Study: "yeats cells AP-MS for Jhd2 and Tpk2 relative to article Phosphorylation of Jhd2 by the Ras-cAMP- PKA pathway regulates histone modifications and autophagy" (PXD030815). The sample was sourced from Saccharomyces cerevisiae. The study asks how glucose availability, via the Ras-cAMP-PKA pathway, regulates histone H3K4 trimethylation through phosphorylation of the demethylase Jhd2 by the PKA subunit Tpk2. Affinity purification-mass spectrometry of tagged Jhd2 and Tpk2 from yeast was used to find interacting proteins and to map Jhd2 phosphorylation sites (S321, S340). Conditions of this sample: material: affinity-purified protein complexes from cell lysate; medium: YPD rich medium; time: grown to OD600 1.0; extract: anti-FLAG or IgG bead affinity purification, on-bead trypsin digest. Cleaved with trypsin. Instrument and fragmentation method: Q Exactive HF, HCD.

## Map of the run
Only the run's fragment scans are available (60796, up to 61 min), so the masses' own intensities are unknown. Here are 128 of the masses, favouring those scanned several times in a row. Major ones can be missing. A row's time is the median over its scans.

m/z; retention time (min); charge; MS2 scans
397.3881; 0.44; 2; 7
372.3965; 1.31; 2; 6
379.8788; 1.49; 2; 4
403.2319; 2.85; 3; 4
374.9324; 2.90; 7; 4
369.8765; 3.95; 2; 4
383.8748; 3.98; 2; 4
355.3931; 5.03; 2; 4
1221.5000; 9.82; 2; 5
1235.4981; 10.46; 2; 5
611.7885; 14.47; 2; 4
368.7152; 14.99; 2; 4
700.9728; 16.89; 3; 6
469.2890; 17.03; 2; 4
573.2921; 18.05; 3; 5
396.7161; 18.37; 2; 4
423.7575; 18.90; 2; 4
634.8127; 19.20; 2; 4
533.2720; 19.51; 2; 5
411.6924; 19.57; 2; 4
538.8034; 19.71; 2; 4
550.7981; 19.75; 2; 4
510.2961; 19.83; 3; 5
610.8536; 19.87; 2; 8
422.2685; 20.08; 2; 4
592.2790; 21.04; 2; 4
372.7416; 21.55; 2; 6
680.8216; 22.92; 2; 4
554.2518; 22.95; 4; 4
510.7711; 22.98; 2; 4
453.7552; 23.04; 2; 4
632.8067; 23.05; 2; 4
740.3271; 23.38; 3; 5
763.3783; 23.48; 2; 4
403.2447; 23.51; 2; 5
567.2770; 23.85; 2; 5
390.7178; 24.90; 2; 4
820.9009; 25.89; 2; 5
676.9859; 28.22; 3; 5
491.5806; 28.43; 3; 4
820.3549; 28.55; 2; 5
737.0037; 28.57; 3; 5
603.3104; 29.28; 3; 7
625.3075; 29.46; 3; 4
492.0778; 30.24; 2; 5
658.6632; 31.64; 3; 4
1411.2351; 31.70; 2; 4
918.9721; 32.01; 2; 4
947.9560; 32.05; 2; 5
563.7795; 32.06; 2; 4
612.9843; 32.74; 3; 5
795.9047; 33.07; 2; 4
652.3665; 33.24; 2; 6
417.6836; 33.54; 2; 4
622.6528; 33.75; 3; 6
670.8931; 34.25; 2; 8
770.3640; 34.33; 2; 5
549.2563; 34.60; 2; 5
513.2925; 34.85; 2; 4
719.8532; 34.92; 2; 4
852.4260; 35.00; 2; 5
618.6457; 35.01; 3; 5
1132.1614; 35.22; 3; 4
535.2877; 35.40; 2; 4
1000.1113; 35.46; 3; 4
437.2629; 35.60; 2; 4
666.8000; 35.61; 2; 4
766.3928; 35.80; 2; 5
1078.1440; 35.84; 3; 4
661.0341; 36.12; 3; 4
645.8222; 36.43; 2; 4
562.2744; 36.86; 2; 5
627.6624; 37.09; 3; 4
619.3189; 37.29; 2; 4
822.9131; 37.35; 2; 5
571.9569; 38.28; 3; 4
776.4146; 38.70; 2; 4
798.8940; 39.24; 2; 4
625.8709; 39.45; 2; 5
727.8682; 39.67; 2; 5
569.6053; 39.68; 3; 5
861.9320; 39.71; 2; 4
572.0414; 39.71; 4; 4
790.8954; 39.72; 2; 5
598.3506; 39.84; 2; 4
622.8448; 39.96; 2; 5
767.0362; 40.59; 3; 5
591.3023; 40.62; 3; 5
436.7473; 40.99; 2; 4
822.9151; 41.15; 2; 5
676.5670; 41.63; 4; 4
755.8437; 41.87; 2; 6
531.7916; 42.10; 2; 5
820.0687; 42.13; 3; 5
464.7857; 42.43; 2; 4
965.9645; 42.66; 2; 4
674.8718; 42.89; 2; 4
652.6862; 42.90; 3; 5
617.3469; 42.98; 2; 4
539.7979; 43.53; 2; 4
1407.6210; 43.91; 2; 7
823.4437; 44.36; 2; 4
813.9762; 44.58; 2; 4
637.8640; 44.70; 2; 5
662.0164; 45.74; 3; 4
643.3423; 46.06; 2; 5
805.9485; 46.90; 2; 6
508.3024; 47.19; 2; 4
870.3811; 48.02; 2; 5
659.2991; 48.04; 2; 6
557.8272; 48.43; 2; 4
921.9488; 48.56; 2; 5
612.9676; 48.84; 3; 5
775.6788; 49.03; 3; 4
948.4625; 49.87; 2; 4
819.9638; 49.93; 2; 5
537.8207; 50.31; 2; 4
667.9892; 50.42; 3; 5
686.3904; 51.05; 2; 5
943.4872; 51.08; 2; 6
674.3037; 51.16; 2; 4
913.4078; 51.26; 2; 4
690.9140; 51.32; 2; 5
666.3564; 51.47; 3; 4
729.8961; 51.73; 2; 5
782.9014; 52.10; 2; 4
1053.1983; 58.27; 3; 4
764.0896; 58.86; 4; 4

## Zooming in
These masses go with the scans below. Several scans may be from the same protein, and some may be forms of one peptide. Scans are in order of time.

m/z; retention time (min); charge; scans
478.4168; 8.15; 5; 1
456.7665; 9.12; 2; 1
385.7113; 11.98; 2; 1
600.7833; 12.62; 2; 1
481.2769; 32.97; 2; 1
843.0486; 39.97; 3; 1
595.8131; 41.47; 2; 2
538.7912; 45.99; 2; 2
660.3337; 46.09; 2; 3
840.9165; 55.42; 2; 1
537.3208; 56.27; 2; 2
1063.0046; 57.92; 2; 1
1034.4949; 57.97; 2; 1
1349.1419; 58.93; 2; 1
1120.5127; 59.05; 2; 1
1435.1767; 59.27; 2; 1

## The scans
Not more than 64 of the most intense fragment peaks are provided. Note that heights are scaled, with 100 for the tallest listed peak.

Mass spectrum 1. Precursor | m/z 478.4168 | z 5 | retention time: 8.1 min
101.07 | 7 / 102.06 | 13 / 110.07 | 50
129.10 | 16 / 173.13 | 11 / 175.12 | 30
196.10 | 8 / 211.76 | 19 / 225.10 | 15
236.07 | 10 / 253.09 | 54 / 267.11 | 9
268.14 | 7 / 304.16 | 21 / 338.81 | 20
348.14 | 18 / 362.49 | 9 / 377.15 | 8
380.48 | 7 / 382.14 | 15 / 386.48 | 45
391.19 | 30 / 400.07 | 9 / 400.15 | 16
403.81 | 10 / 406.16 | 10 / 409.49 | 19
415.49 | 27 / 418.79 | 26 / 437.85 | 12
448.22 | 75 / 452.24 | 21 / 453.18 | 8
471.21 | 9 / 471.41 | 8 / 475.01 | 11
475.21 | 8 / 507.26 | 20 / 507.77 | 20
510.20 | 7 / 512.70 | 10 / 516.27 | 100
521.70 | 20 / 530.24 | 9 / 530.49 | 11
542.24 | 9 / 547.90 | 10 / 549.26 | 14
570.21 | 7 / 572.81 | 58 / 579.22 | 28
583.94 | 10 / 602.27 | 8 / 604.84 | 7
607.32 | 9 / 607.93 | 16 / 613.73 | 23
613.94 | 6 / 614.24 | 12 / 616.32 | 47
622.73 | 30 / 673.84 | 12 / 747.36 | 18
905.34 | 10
Candidate peptides:
#1 DHEQEHEHDSLQRPTTGSER	99%
From: Flippase kinase 1 (FPK1, P53739)
Assigned peaks:
101.07 | 7 immonium Q / 102.06 | 13 immonium E / 110.07 | 50 immonium H
129.10 | 16 unknown / 173.13 | 11 unknown / 175.12 | 30 y1
196.10 | 8 y3²⁺ / 211.76 | 19 unknown / 225.10 | 15 a2
236.07 | 10 unknown / 253.09 | 54 b2 / 267.11 | 9 int HE
268.14 | 7 unknown / 304.16 | 21 y2 / 338.81 | 20 unknown
348.14 | 18 b8³⁺ / 362.49 | 9 unknown / 377.15 | 8 unknown
380.48 | 7 unknown / 382.14 | 15 b3 / 386.48 | 45 b9³⁺
391.19 | 30 y3 / 400.07 | 9 unknown / 400.15 | 16 unknown
403.81 | 10 unknown / 406.16 | 10 unknown / 409.49 | 19 unknown
415.49 | 27 b10³⁺ / 418.79 | 26 unknown / 437.85 | 12 unknown
448.22 | 75 y4 / 452.24 | 21 y8²⁺ / 453.18 | 8 b7²⁺
471.21 | 9 unknown / 471.41 | 8 unknown / 475.01 | 11 precursor-NH3⁵⁺
475.21 | 8 precursor-NH3⁵⁺ 13C / 507.26 | 20 y9-H2O²⁺ / 507.77 | 20 unknown
510.20 | 7 b4 / 512.70 | 10 b8-H2O²⁺ / 516.27 | 100 y9²⁺
521.70 | 20 b8²⁺ / 530.24 | 9 unknown / 530.49 | 11 unknown
542.24 | 9 unknown / 547.90 | 10 b13³⁺ / 549.26 | 14 y5
570.21 | 7 b9-H2O²⁺ / 572.81 | 58 y10²⁺ / 579.22 | 28 b9²⁺
583.94 | 10 y15³⁺ / 602.27 | 8 unknown / 604.84 | 7 unknown
607.32 | 9 y11-H2O²⁺ / 607.93 | 16 unknown / 613.73 | 23 b10-H2O²⁺
613.94 | 6 b15³⁺ / 614.24 | 12 unknown / 616.32 | 47 y11²⁺
622.73 | 30 b10²⁺ / 673.84 | 12 y12²⁺ / 747.36 | 18 y7
905.34 | 10 b7

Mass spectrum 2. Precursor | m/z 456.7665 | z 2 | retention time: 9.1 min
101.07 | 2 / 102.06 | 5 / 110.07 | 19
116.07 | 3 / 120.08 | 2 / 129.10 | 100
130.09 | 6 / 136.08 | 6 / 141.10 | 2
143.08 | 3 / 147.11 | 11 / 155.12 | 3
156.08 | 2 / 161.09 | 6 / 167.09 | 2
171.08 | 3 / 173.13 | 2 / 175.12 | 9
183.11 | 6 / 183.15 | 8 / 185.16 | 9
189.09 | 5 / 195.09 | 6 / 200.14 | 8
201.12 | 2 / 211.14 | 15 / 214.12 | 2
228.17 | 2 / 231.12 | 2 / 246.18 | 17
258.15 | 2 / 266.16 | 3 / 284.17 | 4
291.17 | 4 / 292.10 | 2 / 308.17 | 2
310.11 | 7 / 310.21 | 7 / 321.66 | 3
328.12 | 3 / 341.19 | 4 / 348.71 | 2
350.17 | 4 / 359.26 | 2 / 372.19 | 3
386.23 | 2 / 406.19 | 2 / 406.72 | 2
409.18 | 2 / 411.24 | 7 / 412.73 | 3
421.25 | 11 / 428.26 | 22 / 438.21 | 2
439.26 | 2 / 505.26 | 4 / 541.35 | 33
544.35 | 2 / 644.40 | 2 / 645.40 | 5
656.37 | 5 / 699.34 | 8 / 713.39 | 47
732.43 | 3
Candidate peptides:
#1 AKGDIPGVR	99%
From: Small ribosomal subunit protein uS12A (RPS23A, P0CX29)
Assigned peaks:
101.07 | 2 unknown / 102.06 | 5 unknown / 110.07 | 19 unknown
116.07 | 3 unknown / 120.08 | 2 unknown / 129.10 | 100 unknown
130.09 | 6 unknown / 136.08 | 6 unknown / 141.10 | 2 unknown
143.08 | 3 unknown / 147.11 | 11 unknown / 155.12 | 3 unknown
156.08 | 2 unknown / 161.09 | 6 unknown / 167.09 | 2 unknown
171.08 | 3 unknown / 173.13 | 2 unknown / 175.12 | 9 y1
183.11 | 6 b2-NH3 / 183.15 | 8 unknown / 185.16 | 9 unknown
189.09 | 5 unknown / 195.09 | 6 unknown / 200.14 | 8 b2
201.12 | 2 unknown / 211.14 | 15 unknown / 214.12 | 2 unknown
228.17 | 2 unknown / 231.12 | 2 unknown / 246.18 | 17 unknown
258.15 | 2 unknown / 266.16 | 3 unknown / 284.17 | 4 unknown
291.17 | 4 unknown / 292.10 | 2 unknown / 308.17 | 2 unknown
310.11 | 7 unknown / 310.21 | 7 unknown / 321.66 | 3 unknown
328.12 | 3 unknown / 341.19 | 4 unknown / 348.71 | 2 unknown
350.17 | 4 unknown / 359.26 | 2 unknown / 372.19 | 3 b4
386.23 | 2 unknown / 406.19 | 2 unknown / 406.72 | 2 unknown
409.18 | 2 unknown / 411.24 | 7 y4-NH3 / 412.73 | 3 y8-NH3²⁺
421.25 | 11 y8²⁺ / 428.26 | 22 y4 / 438.21 | 2 unknown
439.26 | 2 unknown / 505.26 | 4 unknown / 541.35 | 33 y5
544.35 | 2 unknown / 644.40 | 2 unknown / 645.40 | 5 unknown
656.37 | 5 y6 / 699.34 | 8 unknown / 713.39 | 47 y7
732.43 | 3 unknown

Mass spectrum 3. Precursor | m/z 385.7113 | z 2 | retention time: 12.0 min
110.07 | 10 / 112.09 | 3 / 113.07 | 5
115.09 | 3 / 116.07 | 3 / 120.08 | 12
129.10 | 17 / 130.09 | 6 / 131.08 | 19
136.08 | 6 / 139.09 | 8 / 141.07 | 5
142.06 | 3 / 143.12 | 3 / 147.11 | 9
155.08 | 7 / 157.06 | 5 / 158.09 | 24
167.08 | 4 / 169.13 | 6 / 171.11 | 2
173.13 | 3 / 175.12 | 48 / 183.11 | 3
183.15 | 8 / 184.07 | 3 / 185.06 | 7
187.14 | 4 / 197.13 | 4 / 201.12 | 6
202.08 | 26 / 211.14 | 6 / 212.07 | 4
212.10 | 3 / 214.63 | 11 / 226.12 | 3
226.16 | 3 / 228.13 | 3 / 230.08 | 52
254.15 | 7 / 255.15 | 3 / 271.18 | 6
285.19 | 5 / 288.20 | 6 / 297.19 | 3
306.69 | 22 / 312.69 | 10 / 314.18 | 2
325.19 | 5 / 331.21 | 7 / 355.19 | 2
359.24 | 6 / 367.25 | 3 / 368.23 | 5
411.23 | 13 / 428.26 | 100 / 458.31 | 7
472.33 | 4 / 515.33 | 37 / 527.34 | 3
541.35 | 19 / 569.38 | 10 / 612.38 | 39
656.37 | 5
Against scan 2, this peptide measures about 142.11 Da lighter. Shared peaks include that scan's y1, y4, y5 and y6. Shifted by that mass: that scan's b4 to 230.08 (b2 here).
Candidate peptides:
#1 (+57.02)-GDIPGVR	85%
#2 anything else	15%
From: Small ribosomal subunit protein uS12A (RPS23A, P0CX29)
Assigned peaks:
110.07 | 10 unknown / 112.09 | 3 immonium R-NH3 / 113.07 | 5 unknown
115.09 | 3 unknown / 116.07 | 3 unknown / 120.08 | 12 unknown
129.10 | 17 unknown / 130.09 | 6 unknown / 131.08 | 19 unknown
136.08 | 6 unknown / 139.09 | 8 unknown / 141.07 | 5 unknown
142.06 | 3 unknown / 143.12 | 3 unknown / 147.11 | 9 unknown
155.08 | 7 int PG / 157.06 | 5 unknown / 158.09 | 24 y1-NH3
167.08 | 4 unknown / 169.13 | 6 unknown / 171.11 | 2 unknown
173.13 | 3 unknown / 175.12 | 48 y1 / 183.11 | 3 unknown
183.15 | 8 int IP-CO / 184.07 | 3 unknown / 185.06 | 7 unknown
187.14 | 4 unknown / 197.13 | 4 unknown / 201.12 | 6 unknown
202.08 | 26 a2 / 211.14 | 6 int IP / 212.07 | 4 b2-H2O
212.10 | 3 unknown / 214.63 | 11 y4²⁺ / 226.12 | 3 unknown
226.16 | 3 unknown / 228.13 | 3 unknown / 230.08 | 52 b2
254.15 | 7 int PGV / 255.15 | 3 unknown / 271.18 | 6 y5²⁺
285.19 | 5 unknown / 288.20 | 6 unknown / 297.19 | 3 unknown
306.69 | 22 unknown / 312.69 | 10 unknown / 314.18 | 2 y3-NH3
325.19 | 5 unknown / 331.21 | 7 y3 / 355.19 | 2 unknown
359.24 | 6 unknown / 367.25 | 3 unknown / 368.23 | 5 unknown
411.23 | 13 y4-NH3 / 428.26 | 100 y4 / 458.31 | 7 unknown
472.33 | 4 unknown / 515.33 | 37 unknown / 527.34 | 3 unknown
541.35 | 19 y5 / 569.38 | 10 unknown / 612.38 | 39 unknown
656.37 | 5 y6

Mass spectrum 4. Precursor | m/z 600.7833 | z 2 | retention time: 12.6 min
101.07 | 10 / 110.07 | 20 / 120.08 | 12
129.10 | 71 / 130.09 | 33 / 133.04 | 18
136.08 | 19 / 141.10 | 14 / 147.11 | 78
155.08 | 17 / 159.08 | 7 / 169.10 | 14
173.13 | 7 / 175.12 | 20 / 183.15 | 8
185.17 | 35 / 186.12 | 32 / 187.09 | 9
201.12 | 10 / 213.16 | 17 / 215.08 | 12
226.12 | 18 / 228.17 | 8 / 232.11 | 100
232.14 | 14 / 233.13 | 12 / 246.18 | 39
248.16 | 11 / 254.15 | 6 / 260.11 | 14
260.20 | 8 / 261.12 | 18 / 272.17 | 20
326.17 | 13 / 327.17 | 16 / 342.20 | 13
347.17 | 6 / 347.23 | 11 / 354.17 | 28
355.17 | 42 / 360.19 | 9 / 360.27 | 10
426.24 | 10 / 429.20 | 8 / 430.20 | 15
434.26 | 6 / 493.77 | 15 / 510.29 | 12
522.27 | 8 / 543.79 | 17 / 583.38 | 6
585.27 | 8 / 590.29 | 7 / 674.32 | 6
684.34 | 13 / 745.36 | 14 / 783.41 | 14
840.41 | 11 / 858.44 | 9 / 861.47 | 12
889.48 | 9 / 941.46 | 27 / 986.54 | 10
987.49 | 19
Candidate peptides: unknown

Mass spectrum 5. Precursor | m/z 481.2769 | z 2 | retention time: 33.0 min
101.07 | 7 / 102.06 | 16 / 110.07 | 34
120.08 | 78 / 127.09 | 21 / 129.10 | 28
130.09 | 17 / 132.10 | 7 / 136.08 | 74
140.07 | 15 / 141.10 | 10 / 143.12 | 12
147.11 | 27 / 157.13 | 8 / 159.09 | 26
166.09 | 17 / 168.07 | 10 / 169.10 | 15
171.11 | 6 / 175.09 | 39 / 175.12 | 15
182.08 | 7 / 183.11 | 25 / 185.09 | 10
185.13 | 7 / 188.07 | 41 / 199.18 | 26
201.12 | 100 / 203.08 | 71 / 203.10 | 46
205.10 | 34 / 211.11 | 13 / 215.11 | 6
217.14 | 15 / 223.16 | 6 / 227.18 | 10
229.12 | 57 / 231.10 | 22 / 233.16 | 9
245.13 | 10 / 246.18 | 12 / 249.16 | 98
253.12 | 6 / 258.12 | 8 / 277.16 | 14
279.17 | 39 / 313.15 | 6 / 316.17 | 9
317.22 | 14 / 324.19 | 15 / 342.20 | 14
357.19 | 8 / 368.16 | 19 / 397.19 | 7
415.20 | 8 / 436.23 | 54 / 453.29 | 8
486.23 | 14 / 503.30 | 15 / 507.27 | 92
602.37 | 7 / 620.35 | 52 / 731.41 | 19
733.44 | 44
Candidate peptides:
#1 EVLLAGFGR	99%
From: Small ribosomal subunit protein uS12A (RPS23A, P0CX29)
Assigned peaks:
101.07 | 7 unknown / 102.06 | 16 a1 / 110.07 | 34 unknown
120.08 | 78 immonium F / 127.09 | 21 unknown / 129.10 | 28 unknown
130.09 | 17 unknown / 132.10 | 7 unknown / 136.08 | 74 unknown
140.07 | 15 unknown / 141.10 | 10 unknown / 143.12 | 12 unknown
147.11 | 27 unknown / 157.13 | 8 unknown / 159.09 | 26 unknown
166.09 | 17 unknown / 168.07 | 10 unknown / 169.10 | 15 unknown
171.11 | 6 unknown / 175.09 | 39 unknown / 175.12 | 15 y1
182.08 | 7 unknown / 183.11 | 25 unknown / 185.09 | 10 unknown
185.13 | 7 unknown / 188.07 | 41 unknown / 199.18 | 26 unknown
201.12 | 100 a2 / 203.08 | 71 unknown / 203.10 | 46 unknown
205.10 | 34 unknown / 211.11 | 13 b2-H2O / 215.11 | 6 y2-NH3
217.14 | 15 unknown / 223.16 | 6 unknown / 227.18 | 10 unknown
229.12 | 57 b2 / 231.10 | 22 unknown / 233.16 | 9 unknown
245.13 | 10 unknown / 246.18 | 12 unknown / 249.16 | 98 unknown
253.12 | 6 unknown / 258.12 | 8 unknown / 277.16 | 14 unknown
279.17 | 39 unknown / 313.15 | 6 unknown / 316.17 | 9 unknown
317.22 | 14 unknown / 324.19 | 15 b3-H2O / 342.20 | 14 b3
357.19 | 8 unknown / 368.16 | 19 unknown / 397.19 | 7 unknown
415.20 | 8 unknown / 436.23 | 54 y4 / 453.29 | 8 unknown
486.23 | 14 unknown / 503.30 | 15 unknown / 507.27 | 92 y5
602.37 | 7 unknown / 620.35 | 52 y6 / 731.41 | 19 unknown
733.44 | 44 y7

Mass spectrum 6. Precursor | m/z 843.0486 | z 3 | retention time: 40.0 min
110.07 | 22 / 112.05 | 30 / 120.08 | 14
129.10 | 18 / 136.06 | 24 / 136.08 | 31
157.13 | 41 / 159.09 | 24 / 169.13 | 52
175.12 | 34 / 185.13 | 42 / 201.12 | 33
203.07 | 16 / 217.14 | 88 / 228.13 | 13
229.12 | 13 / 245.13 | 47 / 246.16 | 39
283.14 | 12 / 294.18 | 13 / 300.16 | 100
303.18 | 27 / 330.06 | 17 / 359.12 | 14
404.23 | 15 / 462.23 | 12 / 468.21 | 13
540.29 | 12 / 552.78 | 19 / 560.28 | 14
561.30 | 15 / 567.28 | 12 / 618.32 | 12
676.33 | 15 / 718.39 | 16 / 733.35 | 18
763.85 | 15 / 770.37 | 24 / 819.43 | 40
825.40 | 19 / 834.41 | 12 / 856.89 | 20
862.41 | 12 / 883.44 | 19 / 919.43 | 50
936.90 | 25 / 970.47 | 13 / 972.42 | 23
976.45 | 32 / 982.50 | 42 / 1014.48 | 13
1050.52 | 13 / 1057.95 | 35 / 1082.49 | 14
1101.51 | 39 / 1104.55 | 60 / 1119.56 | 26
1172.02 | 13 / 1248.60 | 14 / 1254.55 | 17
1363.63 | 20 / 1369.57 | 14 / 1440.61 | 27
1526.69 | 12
Candidate peptides:
#1 IADLGNAC(+57.02)WYDEHYTNSIQTR	99%
From: Serine/threonine-protein kinase SKY1 (SKY1, Q03656)
Assigned peaks:
110.07 | 22 immonium H / 112.05 | 30 unknown / 120.08 | 14 unknown
129.10 | 18 unknown / 136.06 | 24 unknown / 136.08 | 31 immonium Y
157.13 | 41 a2 / 159.09 | 24 immonium W / 169.13 | 52 unknown
175.12 | 34 y1 / 185.13 | 42 b2 / 201.12 | 33 unknown
203.07 | 16 unknown / 217.14 | 88 unknown / 228.13 | 13 unknown
229.12 | 13 unknown / 245.13 | 47 unknown / 246.16 | 39 unknown
283.14 | 12 unknown / 294.18 | 13 unknown / 300.16 | 100 b3
303.18 | 27 unknown / 330.06 | 17 unknown / 359.12 | 14 unknown
404.23 | 15 y3 / 462.23 | 12 unknown / 468.21 | 13 unknown
540.29 | 12 unknown / 552.78 | 19 unknown / 560.28 | 14 y9²⁺
561.30 | 15 unknown / 567.28 | 12 b6-NH3 / 618.32 | 12 unknown
676.33 | 15 unknown / 718.39 | 16 y6 / 733.35 | 18 unknown
763.85 | 15 y12²⁺ / 770.37 | 24 unknown / 819.43 | 40 y7
825.40 | 19 unknown / 834.41 | 12 unknown / 856.89 | 20 y13²⁺
862.41 | 12 unknown / 883.44 | 19 unknown / 919.43 | 50 unknown
936.90 | 25 y14²⁺ / 970.47 | 13 unknown / 972.42 | 23 y15²⁺
976.45 | 32 unknown / 982.50 | 42 y8 / 1014.48 | 13 unknown
1050.52 | 13 unknown / 1057.95 | 35 y17²⁺ / 1082.49 | 14 unknown
1101.51 | 39 unknown / 1104.55 | 60 unknown / 1119.56 | 26 y9
1172.02 | 13 y19²⁺ / 1248.60 | 14 y10 / 1254.55 | 17 unknown
1363.63 | 20 y11 / 1369.57 | 14 unknown / 1440.61 | 27 unknown
1526.69 | 12 y12

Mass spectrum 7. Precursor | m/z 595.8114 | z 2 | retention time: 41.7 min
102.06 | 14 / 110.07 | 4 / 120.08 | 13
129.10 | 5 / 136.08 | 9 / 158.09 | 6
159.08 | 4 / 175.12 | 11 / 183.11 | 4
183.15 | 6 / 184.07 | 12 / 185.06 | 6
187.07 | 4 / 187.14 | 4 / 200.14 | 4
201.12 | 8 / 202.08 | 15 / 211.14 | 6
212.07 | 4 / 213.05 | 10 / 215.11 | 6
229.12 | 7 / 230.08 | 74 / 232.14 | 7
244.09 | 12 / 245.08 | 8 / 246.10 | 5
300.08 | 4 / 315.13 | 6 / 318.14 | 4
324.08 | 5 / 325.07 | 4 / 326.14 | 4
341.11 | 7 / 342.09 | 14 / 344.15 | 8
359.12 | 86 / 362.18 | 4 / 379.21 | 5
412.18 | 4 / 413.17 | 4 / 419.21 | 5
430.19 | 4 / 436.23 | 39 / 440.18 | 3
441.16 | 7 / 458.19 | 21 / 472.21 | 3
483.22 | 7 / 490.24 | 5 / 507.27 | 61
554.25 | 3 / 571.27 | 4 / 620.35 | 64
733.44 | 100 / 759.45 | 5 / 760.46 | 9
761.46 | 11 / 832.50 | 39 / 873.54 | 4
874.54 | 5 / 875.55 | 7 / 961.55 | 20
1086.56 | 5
Relative to scan 5, this peptide measures about 229.07 Da heavier. The peaks in common include scan 5's y1, y4, y5, y6 and y7. Shifted by that mass: that scan's b2 to 458.19 (b4 here), b3 to 571.27 (b5 here).
Candidate peptides:
#1 NDEVLLAGFGR	99%
From: Small ribosomal subunit protein uS12A (RPS23A, P0CX29)
Assigned peaks:
102.06 | 14 immonium E / 110.07 | 4 unknown / 120.08 | 13 immonium F
129.10 | 5 unknown / 136.08 | 9 unknown / 158.09 | 6 y1-NH3
159.08 | 4 unknown / 175.12 | 11 y1 / 183.11 | 4 unknown
183.15 | 6 unknown / 184.07 | 12 unknown / 185.06 | 6 unknown
187.07 | 4 unknown / 187.14 | 4 unknown / 200.14 | 4 unknown
201.12 | 8 int EV-CO / 202.08 | 15 a2 / 211.14 | 6 unknown
212.07 | 4 b2-H2O / 213.05 | 10 b2-NH3 / 215.11 | 6 y2-NH3
229.12 | 7 int EV / 230.08 | 74 b2 / 232.14 | 7 y2
244.09 | 12 unknown / 245.08 | 8 int DE / 246.10 | 5 unknown
300.08 | 4 unknown / 315.13 | 6 unknown / 318.14 | 4 unknown
324.08 | 5 unknown / 325.07 | 4 unknown / 326.14 | 4 int DEV-H2O
341.11 | 7 b3-H2O / 342.09 | 14 b3-NH3 / 344.15 | 8 int DEV
359.12 | 86 b3 / 362.18 | 4 y3-NH3 / 379.21 | 5 y3
412.18 | 4 unknown / 413.17 | 4 unknown / 419.21 | 5 y4-NH3
430.19 | 4 a4 / 436.23 | 39 y4 / 440.18 | 3 b4-H2O
441.16 | 7 b4-NH3 / 458.19 | 21 b4 / 472.21 | 3 unknown
483.22 | 7 unknown / 490.24 | 5 y5-NH3 / 507.27 | 61 y5
554.25 | 3 b5-NH3 / 571.27 | 4 b5 / 620.35 | 64 y6
733.44 | 100 y7 / 759.45 | 5 unknown / 760.46 | 9 unknown
761.46 | 11 unknown / 832.50 | 39 y8 / 873.54 | 4 unknown
874.54 | 5 unknown / 875.55 | 7 unknown / 961.55 | 20 y9
1086.56 | 5 unknown

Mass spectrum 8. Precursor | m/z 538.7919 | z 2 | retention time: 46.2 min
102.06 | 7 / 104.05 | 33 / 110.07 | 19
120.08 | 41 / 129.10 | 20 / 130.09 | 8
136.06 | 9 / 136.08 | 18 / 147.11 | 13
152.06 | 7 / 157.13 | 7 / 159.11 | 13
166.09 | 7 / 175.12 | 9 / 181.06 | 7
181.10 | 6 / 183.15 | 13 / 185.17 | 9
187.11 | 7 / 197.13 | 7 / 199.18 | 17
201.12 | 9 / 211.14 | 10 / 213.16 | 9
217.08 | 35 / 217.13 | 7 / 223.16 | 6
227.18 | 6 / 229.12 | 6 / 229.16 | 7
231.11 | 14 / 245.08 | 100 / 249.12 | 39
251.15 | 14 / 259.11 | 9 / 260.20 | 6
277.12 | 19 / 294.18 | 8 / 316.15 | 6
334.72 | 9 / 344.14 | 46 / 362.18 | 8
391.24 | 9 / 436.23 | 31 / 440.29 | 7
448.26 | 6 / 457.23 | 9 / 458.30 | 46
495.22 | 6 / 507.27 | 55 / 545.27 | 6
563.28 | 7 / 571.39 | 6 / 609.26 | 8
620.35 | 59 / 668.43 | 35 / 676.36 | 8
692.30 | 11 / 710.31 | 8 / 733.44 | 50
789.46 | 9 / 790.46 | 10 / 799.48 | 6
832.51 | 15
Compared with scan 7, this peptide measures about 114.04 Da lighter. The peaks in common include scan 7's y1, y4, y5, y6, y7 and y8. Shifted by that mass: that scan's b3 to 245.08 (b2 here), b4 to 344.14 (b3 here), b5 to 457.23 (b4 here).
Candidate peptides:
#1 DEVLLAGFGR	99%
From: Small ribosomal subunit protein uS12A (RPS23A, P0CX29)
Assigned peaks:
102.06 | 7 immonium E / 104.05 | 33 unknown / 110.07 | 19 unknown
120.08 | 41 immonium F / 129.10 | 20 unknown / 130.09 | 8 unknown
136.06 | 9 unknown / 136.08 | 18 unknown / 147.11 | 13 unknown
152.06 | 7 unknown / 157.13 | 7 unknown / 159.11 | 13 unknown
166.09 | 7 unknown / 175.12 | 9 y1 / 181.06 | 7 unknown
181.10 | 6 unknown / 183.15 | 13 unknown / 185.17 | 9 int VL-CO
187.11 | 7 unknown / 197.13 | 7 unknown / 199.18 | 17 int LL-CO
201.12 | 9 int EV-CO / 211.14 | 10 unknown / 213.16 | 9 int VL
217.08 | 35 a2 / 217.13 | 7 unknown / 223.16 | 6 unknown
227.18 | 6 int LL / 229.12 | 6 int EV / 229.16 | 7 unknown
231.11 | 14 unknown / 245.08 | 100 b2 / 249.12 | 39 unknown
251.15 | 14 unknown / 259.11 | 9 unknown / 260.20 | 6 unknown
277.12 | 19 unknown / 294.18 | 8 unknown / 316.15 | 6 a3
334.72 | 9 unknown / 344.14 | 46 b3 / 362.18 | 8 y3-NH3
391.24 | 9 unknown / 436.23 | 31 y4 / 440.29 | 7 unknown
448.26 | 6 unknown / 457.23 | 9 b4 / 458.30 | 46 unknown
495.22 | 6 unknown / 507.27 | 55 y5 / 545.27 | 6 unknown
563.28 | 7 unknown / 571.39 | 6 unknown / 609.26 | 8 unknown
620.35 | 59 y6 / 668.43 | 35 unknown / 676.36 | 8 unknown
692.30 | 11 unknown / 710.31 | 8 unknown / 733.44 | 50 y7
789.46 | 9 unknown / 790.46 | 10 unknown / 799.48 | 6 unknown
832.51 | 15 y8

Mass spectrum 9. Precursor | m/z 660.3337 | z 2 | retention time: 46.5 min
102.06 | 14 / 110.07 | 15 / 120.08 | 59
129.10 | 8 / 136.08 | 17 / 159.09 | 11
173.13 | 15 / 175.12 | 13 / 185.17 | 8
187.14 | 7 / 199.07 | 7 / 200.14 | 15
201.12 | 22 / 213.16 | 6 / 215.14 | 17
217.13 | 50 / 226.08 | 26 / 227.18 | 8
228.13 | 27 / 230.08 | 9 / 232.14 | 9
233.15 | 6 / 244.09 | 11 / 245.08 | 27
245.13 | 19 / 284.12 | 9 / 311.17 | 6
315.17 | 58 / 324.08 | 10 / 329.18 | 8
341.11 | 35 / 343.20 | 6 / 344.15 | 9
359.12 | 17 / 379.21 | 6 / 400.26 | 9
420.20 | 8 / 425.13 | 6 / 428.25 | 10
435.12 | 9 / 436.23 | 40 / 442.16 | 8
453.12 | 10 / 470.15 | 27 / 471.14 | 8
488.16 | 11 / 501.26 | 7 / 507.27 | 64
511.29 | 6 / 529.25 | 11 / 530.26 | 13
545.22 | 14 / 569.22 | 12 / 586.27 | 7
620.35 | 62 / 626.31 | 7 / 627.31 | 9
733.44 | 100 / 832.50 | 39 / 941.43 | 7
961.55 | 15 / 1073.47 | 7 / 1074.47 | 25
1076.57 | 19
Compared with scan 7, the neutral mass is about 129.04 Da heavier. The peaks in common include scan 7's y2, y3, y4, y5, y6, y7, y8 and y9. Shifted by that mass: scan 7's b2 to 359.12 (b3 here), b3 to 488.16 (b4 here).
Candidate peptides:
#1 ENDEVLLAGFGR	99%
From: Small ribosomal subunit protein uS12A (RPS23A, P0CX29)
Assigned peaks:
102.06 | 14 a1 / 110.07 | 15 unknown / 120.08 | 59 immonium F
129.10 | 8 unknown / 136.08 | 17 unknown / 159.09 | 11 unknown
173.13 | 15 unknown / 175.12 | 13 y1 / 185.17 | 8 int VL-CO
187.14 | 7 unknown / 199.07 | 7 unknown / 200.14 | 15 unknown
201.12 | 22 unknown / 213.16 | 6 int VL / 215.14 | 17 unknown
217.13 | 50 unknown / 226.08 | 26 b2-H2O / 227.18 | 8 int LL
228.13 | 27 unknown / 230.08 | 9 int ND / 232.14 | 9 y2
233.15 | 6 unknown / 244.09 | 11 b2 / 245.08 | 27 int DE
245.13 | 19 unknown / 284.12 | 9 unknown / 311.17 | 6 unknown
315.17 | 58 unknown / 324.08 | 10 unknown / 329.18 | 8 unknown
341.11 | 35 b3-H2O / 343.20 | 6 unknown / 344.15 | 9 int DEV
359.12 | 17 b3 / 379.21 | 6 y3 / 400.26 | 9 unknown
420.20 | 8 unknown / 425.13 | 6 unknown / 428.25 | 10 unknown
435.12 | 9 unknown / 436.23 | 40 y4 / 442.16 | 8 unknown
453.12 | 10 unknown / 470.15 | 27 b4-H2O / 471.14 | 8 b4-NH3
488.16 | 11 b4 / 501.26 | 7 unknown / 507.27 | 64 y5
511.29 | 6 unknown / 529.25 | 11 unknown / 530.26 | 13 unknown
545.22 | 14 unknown / 569.22 | 12 b5-H2O / 586.27 | 7 unknown
620.35 | 62 y6 / 626.31 | 7 unknown / 627.31 | 9 unknown
733.44 | 100 y7 / 832.50 | 39 y8 / 941.43 | 7 unknown
961.55 | 15 y9 / 1073.47 | 7 unknown / 1074.47 | 25 unknown
1076.57 | 19 y10

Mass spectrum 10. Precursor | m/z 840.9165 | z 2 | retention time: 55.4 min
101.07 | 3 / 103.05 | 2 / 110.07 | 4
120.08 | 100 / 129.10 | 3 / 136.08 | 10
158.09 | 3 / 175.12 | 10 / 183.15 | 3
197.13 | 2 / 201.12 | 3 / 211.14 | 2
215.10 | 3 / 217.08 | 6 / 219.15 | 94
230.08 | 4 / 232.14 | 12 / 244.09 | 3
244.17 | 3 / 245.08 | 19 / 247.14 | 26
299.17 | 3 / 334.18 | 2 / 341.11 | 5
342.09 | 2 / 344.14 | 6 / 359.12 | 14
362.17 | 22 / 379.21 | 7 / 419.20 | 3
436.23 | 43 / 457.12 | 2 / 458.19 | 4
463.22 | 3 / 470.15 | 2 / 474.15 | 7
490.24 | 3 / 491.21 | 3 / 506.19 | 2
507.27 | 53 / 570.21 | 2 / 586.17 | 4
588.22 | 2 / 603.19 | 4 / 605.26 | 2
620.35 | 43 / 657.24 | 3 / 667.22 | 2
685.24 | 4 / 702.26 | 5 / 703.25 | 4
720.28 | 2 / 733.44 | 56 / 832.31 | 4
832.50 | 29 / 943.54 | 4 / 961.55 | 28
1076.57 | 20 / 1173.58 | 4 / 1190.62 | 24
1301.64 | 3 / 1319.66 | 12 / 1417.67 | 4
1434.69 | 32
Relative to scan 9, the neutral mass is about 361.17 Da heavier. Shared peaks include that scan's y3, y4, y5, y6, y7, y8, y9 and y10. Moved by the same mass: that scan's b2 to 605.26 (b5 here), b3 to 720.28 (b6 here).
Candidate peptides:
#1 FVDENDEVLLAGFGR	99%
From: Small ribosomal subunit protein uS12A (RPS23A, P0CX29)
Assigned peaks:
101.07 | 3 unknown / 103.05 | 2 unknown / 110.07 | 4 unknown
120.08 | 100 immonium F / 129.10 | 3 unknown / 136.08 | 10 unknown
158.09 | 3 y1-NH3 / 175.12 | 10 y1 / 183.15 | 3 unknown
197.13 | 2 unknown / 201.12 | 3 unknown / 211.14 | 2 unknown
215.10 | 3 int VD / 217.08 | 6 int DE-CO / 219.15 | 94 a2
230.08 | 4 int ND / 232.14 | 12 y2 / 244.09 | 3 int EN
244.17 | 3 unknown / 245.08 | 19 int DE / 247.14 | 26 b2
299.17 | 3 unknown / 334.18 | 2 a3 / 341.11 | 5 int DEN-H2O
342.09 | 2 unknown / 344.14 | 6 int VDE / 359.12 | 14 int DEN
362.17 | 22 b3 / 379.21 | 7 y3 / 419.20 | 3 y4-NH3
436.23 | 43 y4 / 457.12 | 2 unknown / 458.19 | 4 int VDEN
463.22 | 3 a4 / 470.15 | 2 unknown / 474.15 | 7 int DEND
490.24 | 3 y5-NH3 / 491.21 | 3 b4 / 506.19 | 2 unknown
507.27 | 53 y5 / 570.21 | 2 unknown / 586.17 | 4 unknown
588.22 | 2 b5-NH3 / 603.19 | 4 unknown / 605.26 | 2 b5
620.35 | 43 y6 / 657.24 | 3 unknown / 667.22 | 2 unknown
685.24 | 4 unknown / 702.26 | 5 unknown / 703.25 | 4 b6-NH3
720.28 | 2 b6 / 733.44 | 56 y7 / 832.31 | 4 b7-NH3
832.50 | 29 y8 / 943.54 | 4 y9-H2O / 961.55 | 28 y9
1076.57 | 20 y10 / 1173.58 | 4 y11-NH3 / 1190.62 | 24 y11
1301.64 | 3 y12-H2O / 1319.66 | 12 y12 / 1417.67 | 4 y13-NH3
1434.69 | 32 y13

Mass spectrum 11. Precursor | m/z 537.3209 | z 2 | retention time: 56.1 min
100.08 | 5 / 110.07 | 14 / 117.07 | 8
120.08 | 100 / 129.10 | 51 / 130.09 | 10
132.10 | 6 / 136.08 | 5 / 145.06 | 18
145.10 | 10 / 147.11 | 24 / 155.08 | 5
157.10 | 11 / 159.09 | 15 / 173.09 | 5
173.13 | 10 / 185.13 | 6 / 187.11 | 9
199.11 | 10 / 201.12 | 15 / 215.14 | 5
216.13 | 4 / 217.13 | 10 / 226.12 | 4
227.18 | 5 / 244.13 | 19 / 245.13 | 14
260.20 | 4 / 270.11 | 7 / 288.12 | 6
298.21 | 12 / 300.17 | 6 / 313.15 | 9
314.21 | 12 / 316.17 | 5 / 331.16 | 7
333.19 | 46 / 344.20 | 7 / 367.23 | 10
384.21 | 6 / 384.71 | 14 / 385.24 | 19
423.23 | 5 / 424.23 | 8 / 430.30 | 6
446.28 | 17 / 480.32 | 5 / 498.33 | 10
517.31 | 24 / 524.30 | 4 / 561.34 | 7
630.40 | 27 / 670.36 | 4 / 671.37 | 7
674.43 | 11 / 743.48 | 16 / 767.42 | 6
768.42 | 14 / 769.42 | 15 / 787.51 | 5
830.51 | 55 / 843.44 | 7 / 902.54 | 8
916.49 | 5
Candidate peptides:
#1 SGVSLLALWK	99%
From: Small ribosomal subunit protein uS12A (RPS23A, P0CX29)
Assigned peaks:
100.08 | 5 unknown / 110.07 | 14 unknown / 117.07 | 8 a2
120.08 | 100 unknown / 129.10 | 51 y1-H2O / 130.09 | 10 y1-NH3
132.10 | 6 unknown / 136.08 | 5 unknown / 145.06 | 18 b2
145.10 | 10 unknown / 147.11 | 24 y1 / 155.08 | 5 unknown
157.10 | 11 unknown / 159.09 | 15 immonium W / 173.09 | 5 unknown
173.13 | 10 unknown / 185.13 | 6 unknown / 187.11 | 9 unknown
199.11 | 10 unknown / 201.12 | 15 unknown / 215.14 | 5 unknown
216.13 | 4 a3 / 217.13 | 10 unknown / 226.12 | 4 b3-H2O
227.18 | 5 unknown / 244.13 | 19 b3 / 245.13 | 14 unknown
260.20 | 4 unknown / 270.11 | 7 unknown / 288.12 | 6 unknown
298.21 | 12 int LLA / 300.17 | 6 unknown / 313.15 | 9 b4-H2O
314.21 | 12 int SLL / 316.17 | 5 y2-NH3 / 331.16 | 7 b4
333.19 | 46 y2 / 344.20 | 7 unknown / 367.23 | 10 unknown
384.21 | 6 unknown / 384.71 | 14 unknown / 385.24 | 19 int SLLA
423.23 | 5 unknown / 424.23 | 8 unknown / 430.30 | 6 unknown
446.28 | 17 y3 / 480.32 | 5 unknown / 498.33 | 10 unknown
517.31 | 24 y4 / 524.30 | 4 unknown / 561.34 | 7 unknown
630.40 | 27 y5 / 670.36 | 4 unknown / 671.37 | 7 unknown
674.43 | 11 unknown / 743.48 | 16 y6 / 767.42 | 6 unknown
768.42 | 14 unknown / 769.42 | 15 unknown / 787.51 | 5 unknown
830.51 | 55 y7 / 843.44 | 7 unknown / 902.54 | 8 unknown
916.49 | 5 unknown

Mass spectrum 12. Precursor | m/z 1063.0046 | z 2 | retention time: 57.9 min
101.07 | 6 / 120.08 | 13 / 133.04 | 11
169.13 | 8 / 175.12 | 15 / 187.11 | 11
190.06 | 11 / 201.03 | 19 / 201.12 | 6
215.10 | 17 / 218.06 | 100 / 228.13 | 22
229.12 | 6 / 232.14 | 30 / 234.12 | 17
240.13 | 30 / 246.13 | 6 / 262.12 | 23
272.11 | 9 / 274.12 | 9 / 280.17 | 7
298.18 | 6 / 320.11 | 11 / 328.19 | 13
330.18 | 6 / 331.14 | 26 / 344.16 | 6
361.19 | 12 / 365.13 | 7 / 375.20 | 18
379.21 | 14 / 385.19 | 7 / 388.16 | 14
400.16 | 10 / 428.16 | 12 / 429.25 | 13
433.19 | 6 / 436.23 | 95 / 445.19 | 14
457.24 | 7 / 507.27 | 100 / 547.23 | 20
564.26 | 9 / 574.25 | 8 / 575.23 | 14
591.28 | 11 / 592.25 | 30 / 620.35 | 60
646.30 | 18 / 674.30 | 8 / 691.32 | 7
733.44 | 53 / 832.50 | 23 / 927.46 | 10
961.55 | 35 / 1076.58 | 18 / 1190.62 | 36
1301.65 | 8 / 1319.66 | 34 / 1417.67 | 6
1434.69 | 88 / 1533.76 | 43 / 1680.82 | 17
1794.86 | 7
Relative to scan 10, this peptide measures about 444.18 Da heavier. Shared peaks include scan 10's y6, y7, y8, y9, y10, y11, y12 and y13. Shifted by that mass: that scan's b2 to 691.32 (b6 here).
Candidate peptides:
#1 GC(+57.02)LNFVDENDEVLLAGFGR	99%
From: Small ribosomal subunit protein uS12A (RPS23A, P0CX29)
Assigned peaks:
101.07 | 6 unknown / 120.08 | 13 immonium F / 133.04 | 11 immonium C(cam)
169.13 | 8 unknown / 175.12 | 15 y1 / 187.11 | 11 int VD-CO
190.06 | 11 a2 / 201.03 | 19 unknown / 201.12 | 6 int EV-CO
215.10 | 17 int VD / 218.06 | 100 b2 / 228.13 | 22 int LN
229.12 | 6 int EV / 232.14 | 30 y2 / 234.12 | 17 int NF-CO
240.13 | 30 unknown / 246.13 | 6 int C(+57.02)L-CO / 262.12 | 23 int NF
272.11 | 9 unknown / 274.12 | 9 int C(+57.02)L / 280.17 | 7 unknown
298.18 | 6 unknown / 320.11 | 11 unknown / 328.19 | 13 unknown
330.18 | 6 unknown / 331.14 | 26 b3 / 344.16 | 6 unknown
361.19 | 12 int NFV / 365.13 | 7 unknown / 375.20 | 18 int LNF
379.21 | 14 y3 / 385.19 | 7 unknown / 388.16 | 14 int C(+57.02)LN
400.16 | 10 unknown / 428.16 | 12 b4-NH3 / 429.25 | 13 unknown
433.19 | 6 unknown / 436.23 | 95 y4 / 445.19 | 14 b4
457.24 | 7 unknown / 507.27 | 100 y5 / 547.23 | 20 unknown
564.26 | 9 a5 / 574.25 | 8 b5-H2O / 575.23 | 14 b5-NH3
591.28 | 11 unknown / 592.25 | 30 b5 / 620.35 | 60 y6
646.30 | 18 unknown / 674.30 | 8 b6-NH3 / 691.32 | 7 b6
733.44 | 53 y7 / 832.50 | 23 y8 / 927.46 | 10 unknown
961.55 | 35 y9 / 1076.58 | 18 y10 / 1190.62 | 36 y11
1301.65 | 8 y12-H2O / 1319.66 | 34 y12 / 1417.67 | 6 y13-NH3
1434.69 | 88 y13 / 1533.76 | 43 y14 / 1680.82 | 17 y15
1794.86 | 7 y16

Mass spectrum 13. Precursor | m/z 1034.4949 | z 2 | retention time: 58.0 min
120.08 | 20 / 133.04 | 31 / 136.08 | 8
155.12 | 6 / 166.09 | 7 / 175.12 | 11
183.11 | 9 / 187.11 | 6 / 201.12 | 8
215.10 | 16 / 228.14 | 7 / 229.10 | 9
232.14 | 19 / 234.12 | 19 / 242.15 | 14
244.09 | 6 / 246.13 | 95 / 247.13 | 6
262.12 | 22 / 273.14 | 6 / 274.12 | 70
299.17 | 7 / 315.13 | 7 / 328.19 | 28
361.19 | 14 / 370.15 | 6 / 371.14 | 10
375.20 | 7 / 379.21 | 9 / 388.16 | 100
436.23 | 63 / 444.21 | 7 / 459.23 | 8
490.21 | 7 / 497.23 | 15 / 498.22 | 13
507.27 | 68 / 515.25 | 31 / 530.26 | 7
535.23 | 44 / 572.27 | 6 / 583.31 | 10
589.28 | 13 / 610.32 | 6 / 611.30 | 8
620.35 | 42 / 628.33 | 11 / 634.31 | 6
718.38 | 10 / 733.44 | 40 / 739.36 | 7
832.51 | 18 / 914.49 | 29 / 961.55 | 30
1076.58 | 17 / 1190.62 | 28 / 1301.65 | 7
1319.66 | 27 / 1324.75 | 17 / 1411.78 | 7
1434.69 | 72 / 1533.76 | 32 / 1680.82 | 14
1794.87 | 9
Against scan 12, this peptide measures about 57.02 Da lighter. The peaks in common include scan 12's y9, y10, y11, y12, y13, y14, y15 and y16. Shifted by that mass: that scan's b3 to 274.12 (b2 here), b4 to 388.16 (b3 here), b5 to 535.23 (b4 here), b6 to 634.31 (b5 here).
Candidate peptides:
#1 C(+57.02)LNFVDENDEVLLAGFGR	99%
From: Small ribosomal subunit protein uS12A (RPS23A, P0CX29)
Assigned peaks:
120.08 | 20 immonium F / 133.04 | 31 a1 / 136.08 | 8 unknown
155.12 | 6 unknown / 166.09 | 7 unknown / 175.12 | 11 y1
183.11 | 9 unknown / 187.11 | 6 int VD-CO / 201.12 | 8 unknown
215.10 | 16 int VD / 228.14 | 7 int LN / 229.10 | 9 unknown
232.14 | 19 y2 / 234.12 | 19 int NF-CO / 242.15 | 14 int LAG
244.09 | 6 int EN / 246.13 | 95 a2 / 247.13 | 6 unknown
262.12 | 22 int NF / 273.14 | 6 unknown / 274.12 | 70 b2
299.17 | 7 unknown / 315.13 | 7 unknown / 328.19 | 28 unknown
361.19 | 14 int NFV / 370.15 | 6 b3-H2O / 371.14 | 10 b3-NH3
375.20 | 7 int LNF / 379.21 | 9 y3 / 388.16 | 100 b3
436.23 | 63 y4 / 444.21 | 7 unknown / 459.23 | 8 unknown
490.21 | 7 unknown / 497.23 | 15 unknown / 498.22 | 13 unknown
507.27 | 68 y5 / 515.25 | 31 unknown / 530.26 | 7 unknown
535.23 | 44 b4 / 572.27 | 6 unknown / 583.31 | 10 unknown
589.28 | 13 unknown / 610.32 | 6 unknown / 611.30 | 8 unknown
620.35 | 42 y6 / 628.33 | 11 unknown / 634.31 | 6 b5
718.38 | 10 unknown / 733.44 | 40 y7 / 739.36 | 7 unknown
832.51 | 18 y8 / 914.49 | 29 unknown / 961.55 | 30 y9
1076.58 | 17 y10 / 1190.62 | 28 y11 / 1301.65 | 7 y12-H2O
1319.66 | 27 y12 / 1324.75 | 17 unknown / 1411.78 | 7 unknown
1434.69 | 72 y13 / 1533.76 | 32 y14 / 1680.82 | 14 y15
1794.87 | 9 y16

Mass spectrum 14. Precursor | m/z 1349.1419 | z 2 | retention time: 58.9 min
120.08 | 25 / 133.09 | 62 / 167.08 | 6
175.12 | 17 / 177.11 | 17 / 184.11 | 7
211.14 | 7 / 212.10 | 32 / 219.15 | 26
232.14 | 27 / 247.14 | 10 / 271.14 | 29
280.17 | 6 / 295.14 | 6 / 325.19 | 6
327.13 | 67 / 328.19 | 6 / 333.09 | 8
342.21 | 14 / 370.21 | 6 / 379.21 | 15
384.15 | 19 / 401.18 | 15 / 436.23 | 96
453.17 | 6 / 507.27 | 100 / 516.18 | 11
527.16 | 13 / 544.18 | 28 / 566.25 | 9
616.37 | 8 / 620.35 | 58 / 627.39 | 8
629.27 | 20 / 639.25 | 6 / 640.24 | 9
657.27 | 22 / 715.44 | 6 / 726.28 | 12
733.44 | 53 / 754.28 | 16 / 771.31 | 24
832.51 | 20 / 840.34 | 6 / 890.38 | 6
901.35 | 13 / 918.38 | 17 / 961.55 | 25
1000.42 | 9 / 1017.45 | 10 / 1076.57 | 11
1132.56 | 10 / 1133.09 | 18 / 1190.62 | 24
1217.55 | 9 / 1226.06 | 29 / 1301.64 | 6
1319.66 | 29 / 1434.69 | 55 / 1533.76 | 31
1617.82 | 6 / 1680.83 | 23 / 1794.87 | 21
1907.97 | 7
Relative to scan 12, the neutral mass is about 572.27 Da heavier. Shared peaks include that scan's y9, y10, y11, y12, y13, y14, y15 and y16. Moved by the same mass: that scan's b4 to 1017.45 (b9 here).
Candidate peptides:
#1 FVPNDGC(+57.02)LNFVDENDEVLLAGFGR	90%
From: Small ribosomal subunit protein uS12A (RPS23A, P0CX29)
Assigned peaks:
120.08 | 25 immonium F / 133.09 | 62 unknown / 167.08 | 6 unknown
175.12 | 17 y1 / 177.11 | 17 unknown / 184.11 | 7 int PN-CO
211.14 | 7 unknown / 212.10 | 32 int PN / 219.15 | 26 a2
232.14 | 27 y2 / 247.14 | 10 b2 / 271.14 | 29 unknown
280.17 | 6 unknown / 295.14 | 6 unknown / 325.19 | 6 unknown
327.13 | 67 int PND / 328.19 | 6 unknown / 333.09 | 8 int DGC(+57.02)
342.21 | 14 unknown / 370.21 | 6 unknown / 379.21 | 15 y3
384.15 | 19 int PNDG / 401.18 | 15 unknown / 436.23 | 96 y4
453.17 | 6 unknown / 507.27 | 100 y5 / 516.18 | 11 unknown
527.16 | 13 unknown / 544.18 | 28 int PNDGC(+57.02) / 566.25 | 9 unknown
616.37 | 8 unknown / 620.35 | 58 y6 / 627.39 | 8 unknown
629.27 | 20 unknown / 639.25 | 6 unknown / 640.24 | 9 unknown
657.27 | 22 int PNDGC(+57.02)L / 715.44 | 6 unknown / 726.28 | 12 unknown
733.44 | 53 y7 / 754.28 | 16 unknown / 771.31 | 24 unknown
832.51 | 20 y8 / 840.34 | 6 unknown / 890.38 | 6 unknown
901.35 | 13 unknown / 918.38 | 17 unknown / 961.55 | 25 y9
1000.42 | 9 b9-NH3 / 1017.45 | 10 b9 / 1076.57 | 11 y10
1132.56 | 10 unknown / 1133.09 | 18 unknown / 1190.62 | 24 y11
1217.55 | 9 y22-NH3²⁺ / 1226.06 | 29 y22²⁺ / 1301.64 | 6 y12-H2O
1319.66 | 29 y12 / 1434.69 | 55 y13 / 1533.76 | 31 y14
1617.82 | 6 unknown / 1680.83 | 23 y15 / 1794.87 | 21 y16
1907.97 | 7 y17

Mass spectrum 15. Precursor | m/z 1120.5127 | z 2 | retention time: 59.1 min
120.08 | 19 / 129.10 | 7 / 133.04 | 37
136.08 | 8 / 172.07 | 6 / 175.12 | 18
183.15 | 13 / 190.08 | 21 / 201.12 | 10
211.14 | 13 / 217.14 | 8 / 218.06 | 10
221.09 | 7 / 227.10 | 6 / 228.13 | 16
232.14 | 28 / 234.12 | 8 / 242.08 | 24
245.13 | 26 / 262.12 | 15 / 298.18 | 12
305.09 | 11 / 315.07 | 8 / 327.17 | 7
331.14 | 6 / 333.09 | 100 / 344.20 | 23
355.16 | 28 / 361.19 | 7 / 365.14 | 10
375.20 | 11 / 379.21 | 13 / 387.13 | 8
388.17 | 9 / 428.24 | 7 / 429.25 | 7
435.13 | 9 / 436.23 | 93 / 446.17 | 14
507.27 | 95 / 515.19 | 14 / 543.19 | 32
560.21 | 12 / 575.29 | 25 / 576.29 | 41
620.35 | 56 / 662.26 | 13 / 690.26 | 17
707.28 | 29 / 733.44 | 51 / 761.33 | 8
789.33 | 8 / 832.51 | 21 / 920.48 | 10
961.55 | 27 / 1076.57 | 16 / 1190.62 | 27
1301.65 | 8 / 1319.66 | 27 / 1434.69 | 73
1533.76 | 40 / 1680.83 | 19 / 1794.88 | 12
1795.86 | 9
Relative to scan 12, this peptide measures about 115.02 Da heavier. The peaks in common include that scan's y9, y10, y11, y12, y13, y14, y15 and y16. Moved by the same mass: scan 12's b4 to 560.21 (b5 here), b5 to 707.28 (b6 here).
Candidate peptides:
#1 DGC(+57.02)LNFVDENDEVLLAGFGR	99%
From: Small ribosomal subunit protein uS12A (RPS23A, P0CX29)
Assigned peaks:
120.08 | 19 immonium F / 129.10 | 7 unknown / 133.04 | 37 immonium C(cam)
136.08 | 8 unknown / 172.07 | 6 unknown / 175.12 | 18 y1
183.15 | 13 unknown / 190.08 | 21 unknown / 201.12 | 10 unknown
211.14 | 13 unknown / 217.14 | 8 unknown / 218.06 | 10 int GC(+57.02)
221.09 | 7 unknown / 227.10 | 6 unknown / 228.13 | 16 int LN
232.14 | 28 y2 / 234.12 | 8 int NF-CO / 242.08 | 24 unknown
245.13 | 26 unknown / 262.12 | 15 int NF / 298.18 | 12 unknown
305.09 | 11 a3 / 315.07 | 8 b3-H2O / 327.17 | 7 unknown
331.14 | 6 int GC(+57.02)L / 333.09 | 100 b3 / 344.20 | 23 unknown
355.16 | 28 unknown / 361.19 | 7 int NFV / 365.14 | 10 unknown
375.20 | 11 int LNF / 379.21 | 13 y3 / 387.13 | 8 unknown
388.17 | 9 int C(+57.02)LN / 428.24 | 7 unknown / 429.25 | 7 unknown
435.13 | 9 unknown / 436.23 | 93 y4 / 446.17 | 14 b4
507.27 | 95 y5 / 515.19 | 14 unknown / 543.19 | 32 b5-NH3
560.21 | 12 b5 / 575.29 | 25 unknown / 576.29 | 41 unknown
620.35 | 56 y6 / 662.26 | 13 unknown / 690.26 | 17 b6-NH3
707.28 | 29 b6 / 733.44 | 51 y7 / 761.33 | 8 unknown
789.33 | 8 b7-NH3 / 832.51 | 21 y8 / 920.48 | 10 unknown
961.55 | 27 y9 / 1076.57 | 16 y10 / 1190.62 | 27 y11
1301.65 | 8 y12-H2O / 1319.66 | 27 y12 / 1434.69 | 73 y13
1533.76 | 40 y14 / 1680.83 | 19 y15 / 1794.88 | 12 y16
1795.86 | 9 unknown

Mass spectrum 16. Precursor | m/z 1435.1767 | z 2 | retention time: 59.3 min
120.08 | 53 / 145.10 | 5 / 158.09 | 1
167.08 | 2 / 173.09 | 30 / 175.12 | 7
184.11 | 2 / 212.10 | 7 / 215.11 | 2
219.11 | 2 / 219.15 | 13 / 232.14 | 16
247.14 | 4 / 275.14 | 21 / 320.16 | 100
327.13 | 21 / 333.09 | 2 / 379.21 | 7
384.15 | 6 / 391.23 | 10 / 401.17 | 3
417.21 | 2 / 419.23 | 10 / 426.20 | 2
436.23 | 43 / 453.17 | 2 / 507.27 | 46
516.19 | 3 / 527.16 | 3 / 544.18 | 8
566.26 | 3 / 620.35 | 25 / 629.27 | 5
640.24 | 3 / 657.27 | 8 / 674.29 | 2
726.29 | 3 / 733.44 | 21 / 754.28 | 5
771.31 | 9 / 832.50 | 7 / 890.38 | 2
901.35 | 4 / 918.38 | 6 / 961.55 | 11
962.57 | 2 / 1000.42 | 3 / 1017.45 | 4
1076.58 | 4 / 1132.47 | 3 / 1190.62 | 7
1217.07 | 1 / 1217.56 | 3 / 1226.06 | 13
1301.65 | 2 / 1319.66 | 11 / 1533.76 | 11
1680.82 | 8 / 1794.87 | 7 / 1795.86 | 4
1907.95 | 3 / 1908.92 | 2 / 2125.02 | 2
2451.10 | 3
Relative to scan 14, the neutral mass is about 172.07 Da heavier. The peaks in common include that scan's y10, y11, y12, y14, y15, y16, y17 and y22²⁺.
Candidate peptides:
#1 TAFVPNDGC(+57.02)LNFVDENDEVLLAGFGR	99%
From: Small ribosomal subunit protein uS12A (RPS23A, P0CX29)
Assigned peaks:
120.08 | 53 immonium F / 145.10 | 5 a2 / 158.09 | 1 y1-NH3
167.08 | 2 unknown / 173.09 | 30 b2 / 175.12 | 7 y1
184.11 | 2 int PN-CO / 212.10 | 7 int PN / 215.11 | 2 y2-NH3
219.11 | 2 int AF / 219.15 | 13 int FV-CO / 232.14 | 16 y2
247.14 | 4 int FV / 275.14 | 21 unknown / 320.16 | 100 b3
327.13 | 21 int PND / 333.09 | 2 int DGC(+57.02) / 379.21 | 7 y3
384.15 | 6 int PNDG / 391.23 | 10 a4 / 401.17 | 3 unknown
417.21 | 2 unknown / 419.23 | 10 b4 / 426.20 | 2 int VPND
436.23 | 43 y4 / 453.17 | 2 unknown / 507.27 | 46 y5
516.19 | 3 unknown / 527.16 | 3 unknown / 544.18 | 8 int PNDGC(+57.02)
566.26 | 3 unknown / 620.35 | 25 y6 / 629.27 | 5 unknown
640.24 | 3 unknown / 657.27 | 8 int PNDGC(+57.02)L / 674.29 | 2 unknown
726.29 | 3 unknown / 733.44 | 21 y7 / 754.28 | 5 unknown
771.31 | 9 unknown / 832.50 | 7 y8 / 890.38 | 2 unknown
901.35 | 4 unknown / 918.38 | 6 unknown / 961.55 | 11 y9
962.57 | 2 unknown / 1000.42 | 3 unknown / 1017.45 | 4 unknown
1076.58 | 4 y10 / 1132.47 | 3 unknown / 1190.62 | 7 y11
1217.07 | 1 unknown / 1217.56 | 3 y22-NH3²⁺ / 1226.06 | 13 y22²⁺
1301.65 | 2 y12-H2O / 1319.66 | 11 y12 / 1533.76 | 11 y14
1680.82 | 8 y15 / 1794.87 | 7 y16 / 1795.86 | 4 unknown
1907.95 | 3 y17 / 1908.92 | 2 unknown / 2125.02 | 2 y19
2451.10 | 3 unknown

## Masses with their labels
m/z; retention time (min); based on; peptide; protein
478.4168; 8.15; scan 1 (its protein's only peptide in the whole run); DHEQEHEHDSLQRPTTGSER; FPK1 (rests on one peptide)
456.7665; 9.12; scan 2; AKGDIPGVR; RPS23A
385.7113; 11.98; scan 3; (+57.02)-GDIPGVR; RPS23A
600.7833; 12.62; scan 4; unassigned; -
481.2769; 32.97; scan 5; EVLLAGFGR; RPS23A
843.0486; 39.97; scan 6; IADLGNAC(+57.02)WYDEHYTNSIQTR; SKY1
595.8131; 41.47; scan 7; NDEVLLAGFGR; RPS23A
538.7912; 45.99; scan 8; DEVLLAGFGR; RPS23A
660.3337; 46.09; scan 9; ENDEVLLAGFGR; RPS23A
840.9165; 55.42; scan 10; FVDENDEVLLAGFGR; RPS23A
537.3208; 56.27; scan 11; SGVSLLALWK; RPS23A
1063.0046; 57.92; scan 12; GC(+57.02)LNFVDENDEVLLAGFGR; RPS23A
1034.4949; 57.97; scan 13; C(+57.02)LNFVDENDEVLLAGFGR; RPS23A
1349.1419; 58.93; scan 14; FVPNDGC(+57.02)LNFVDENDEVLLAGFGR; RPS23A
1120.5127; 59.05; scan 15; DGC(+57.02)LNFVDENDEVLLAGFGR; RPS23A
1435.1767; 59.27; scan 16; TAFVPNDGC(+57.02)LNFVDENDEVLLAGFGR; RPS23A

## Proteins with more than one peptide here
- Scans 2, 3, 5, 7, 8, 9, 10, 11, 12, 13, 14, 15 and 16: 13 peptides of Small ribosomal subunit protein uS12A (RPS23A, P0CX29). These scans cover residues 84-109, 113-121 and 128-137 of its 145 residues.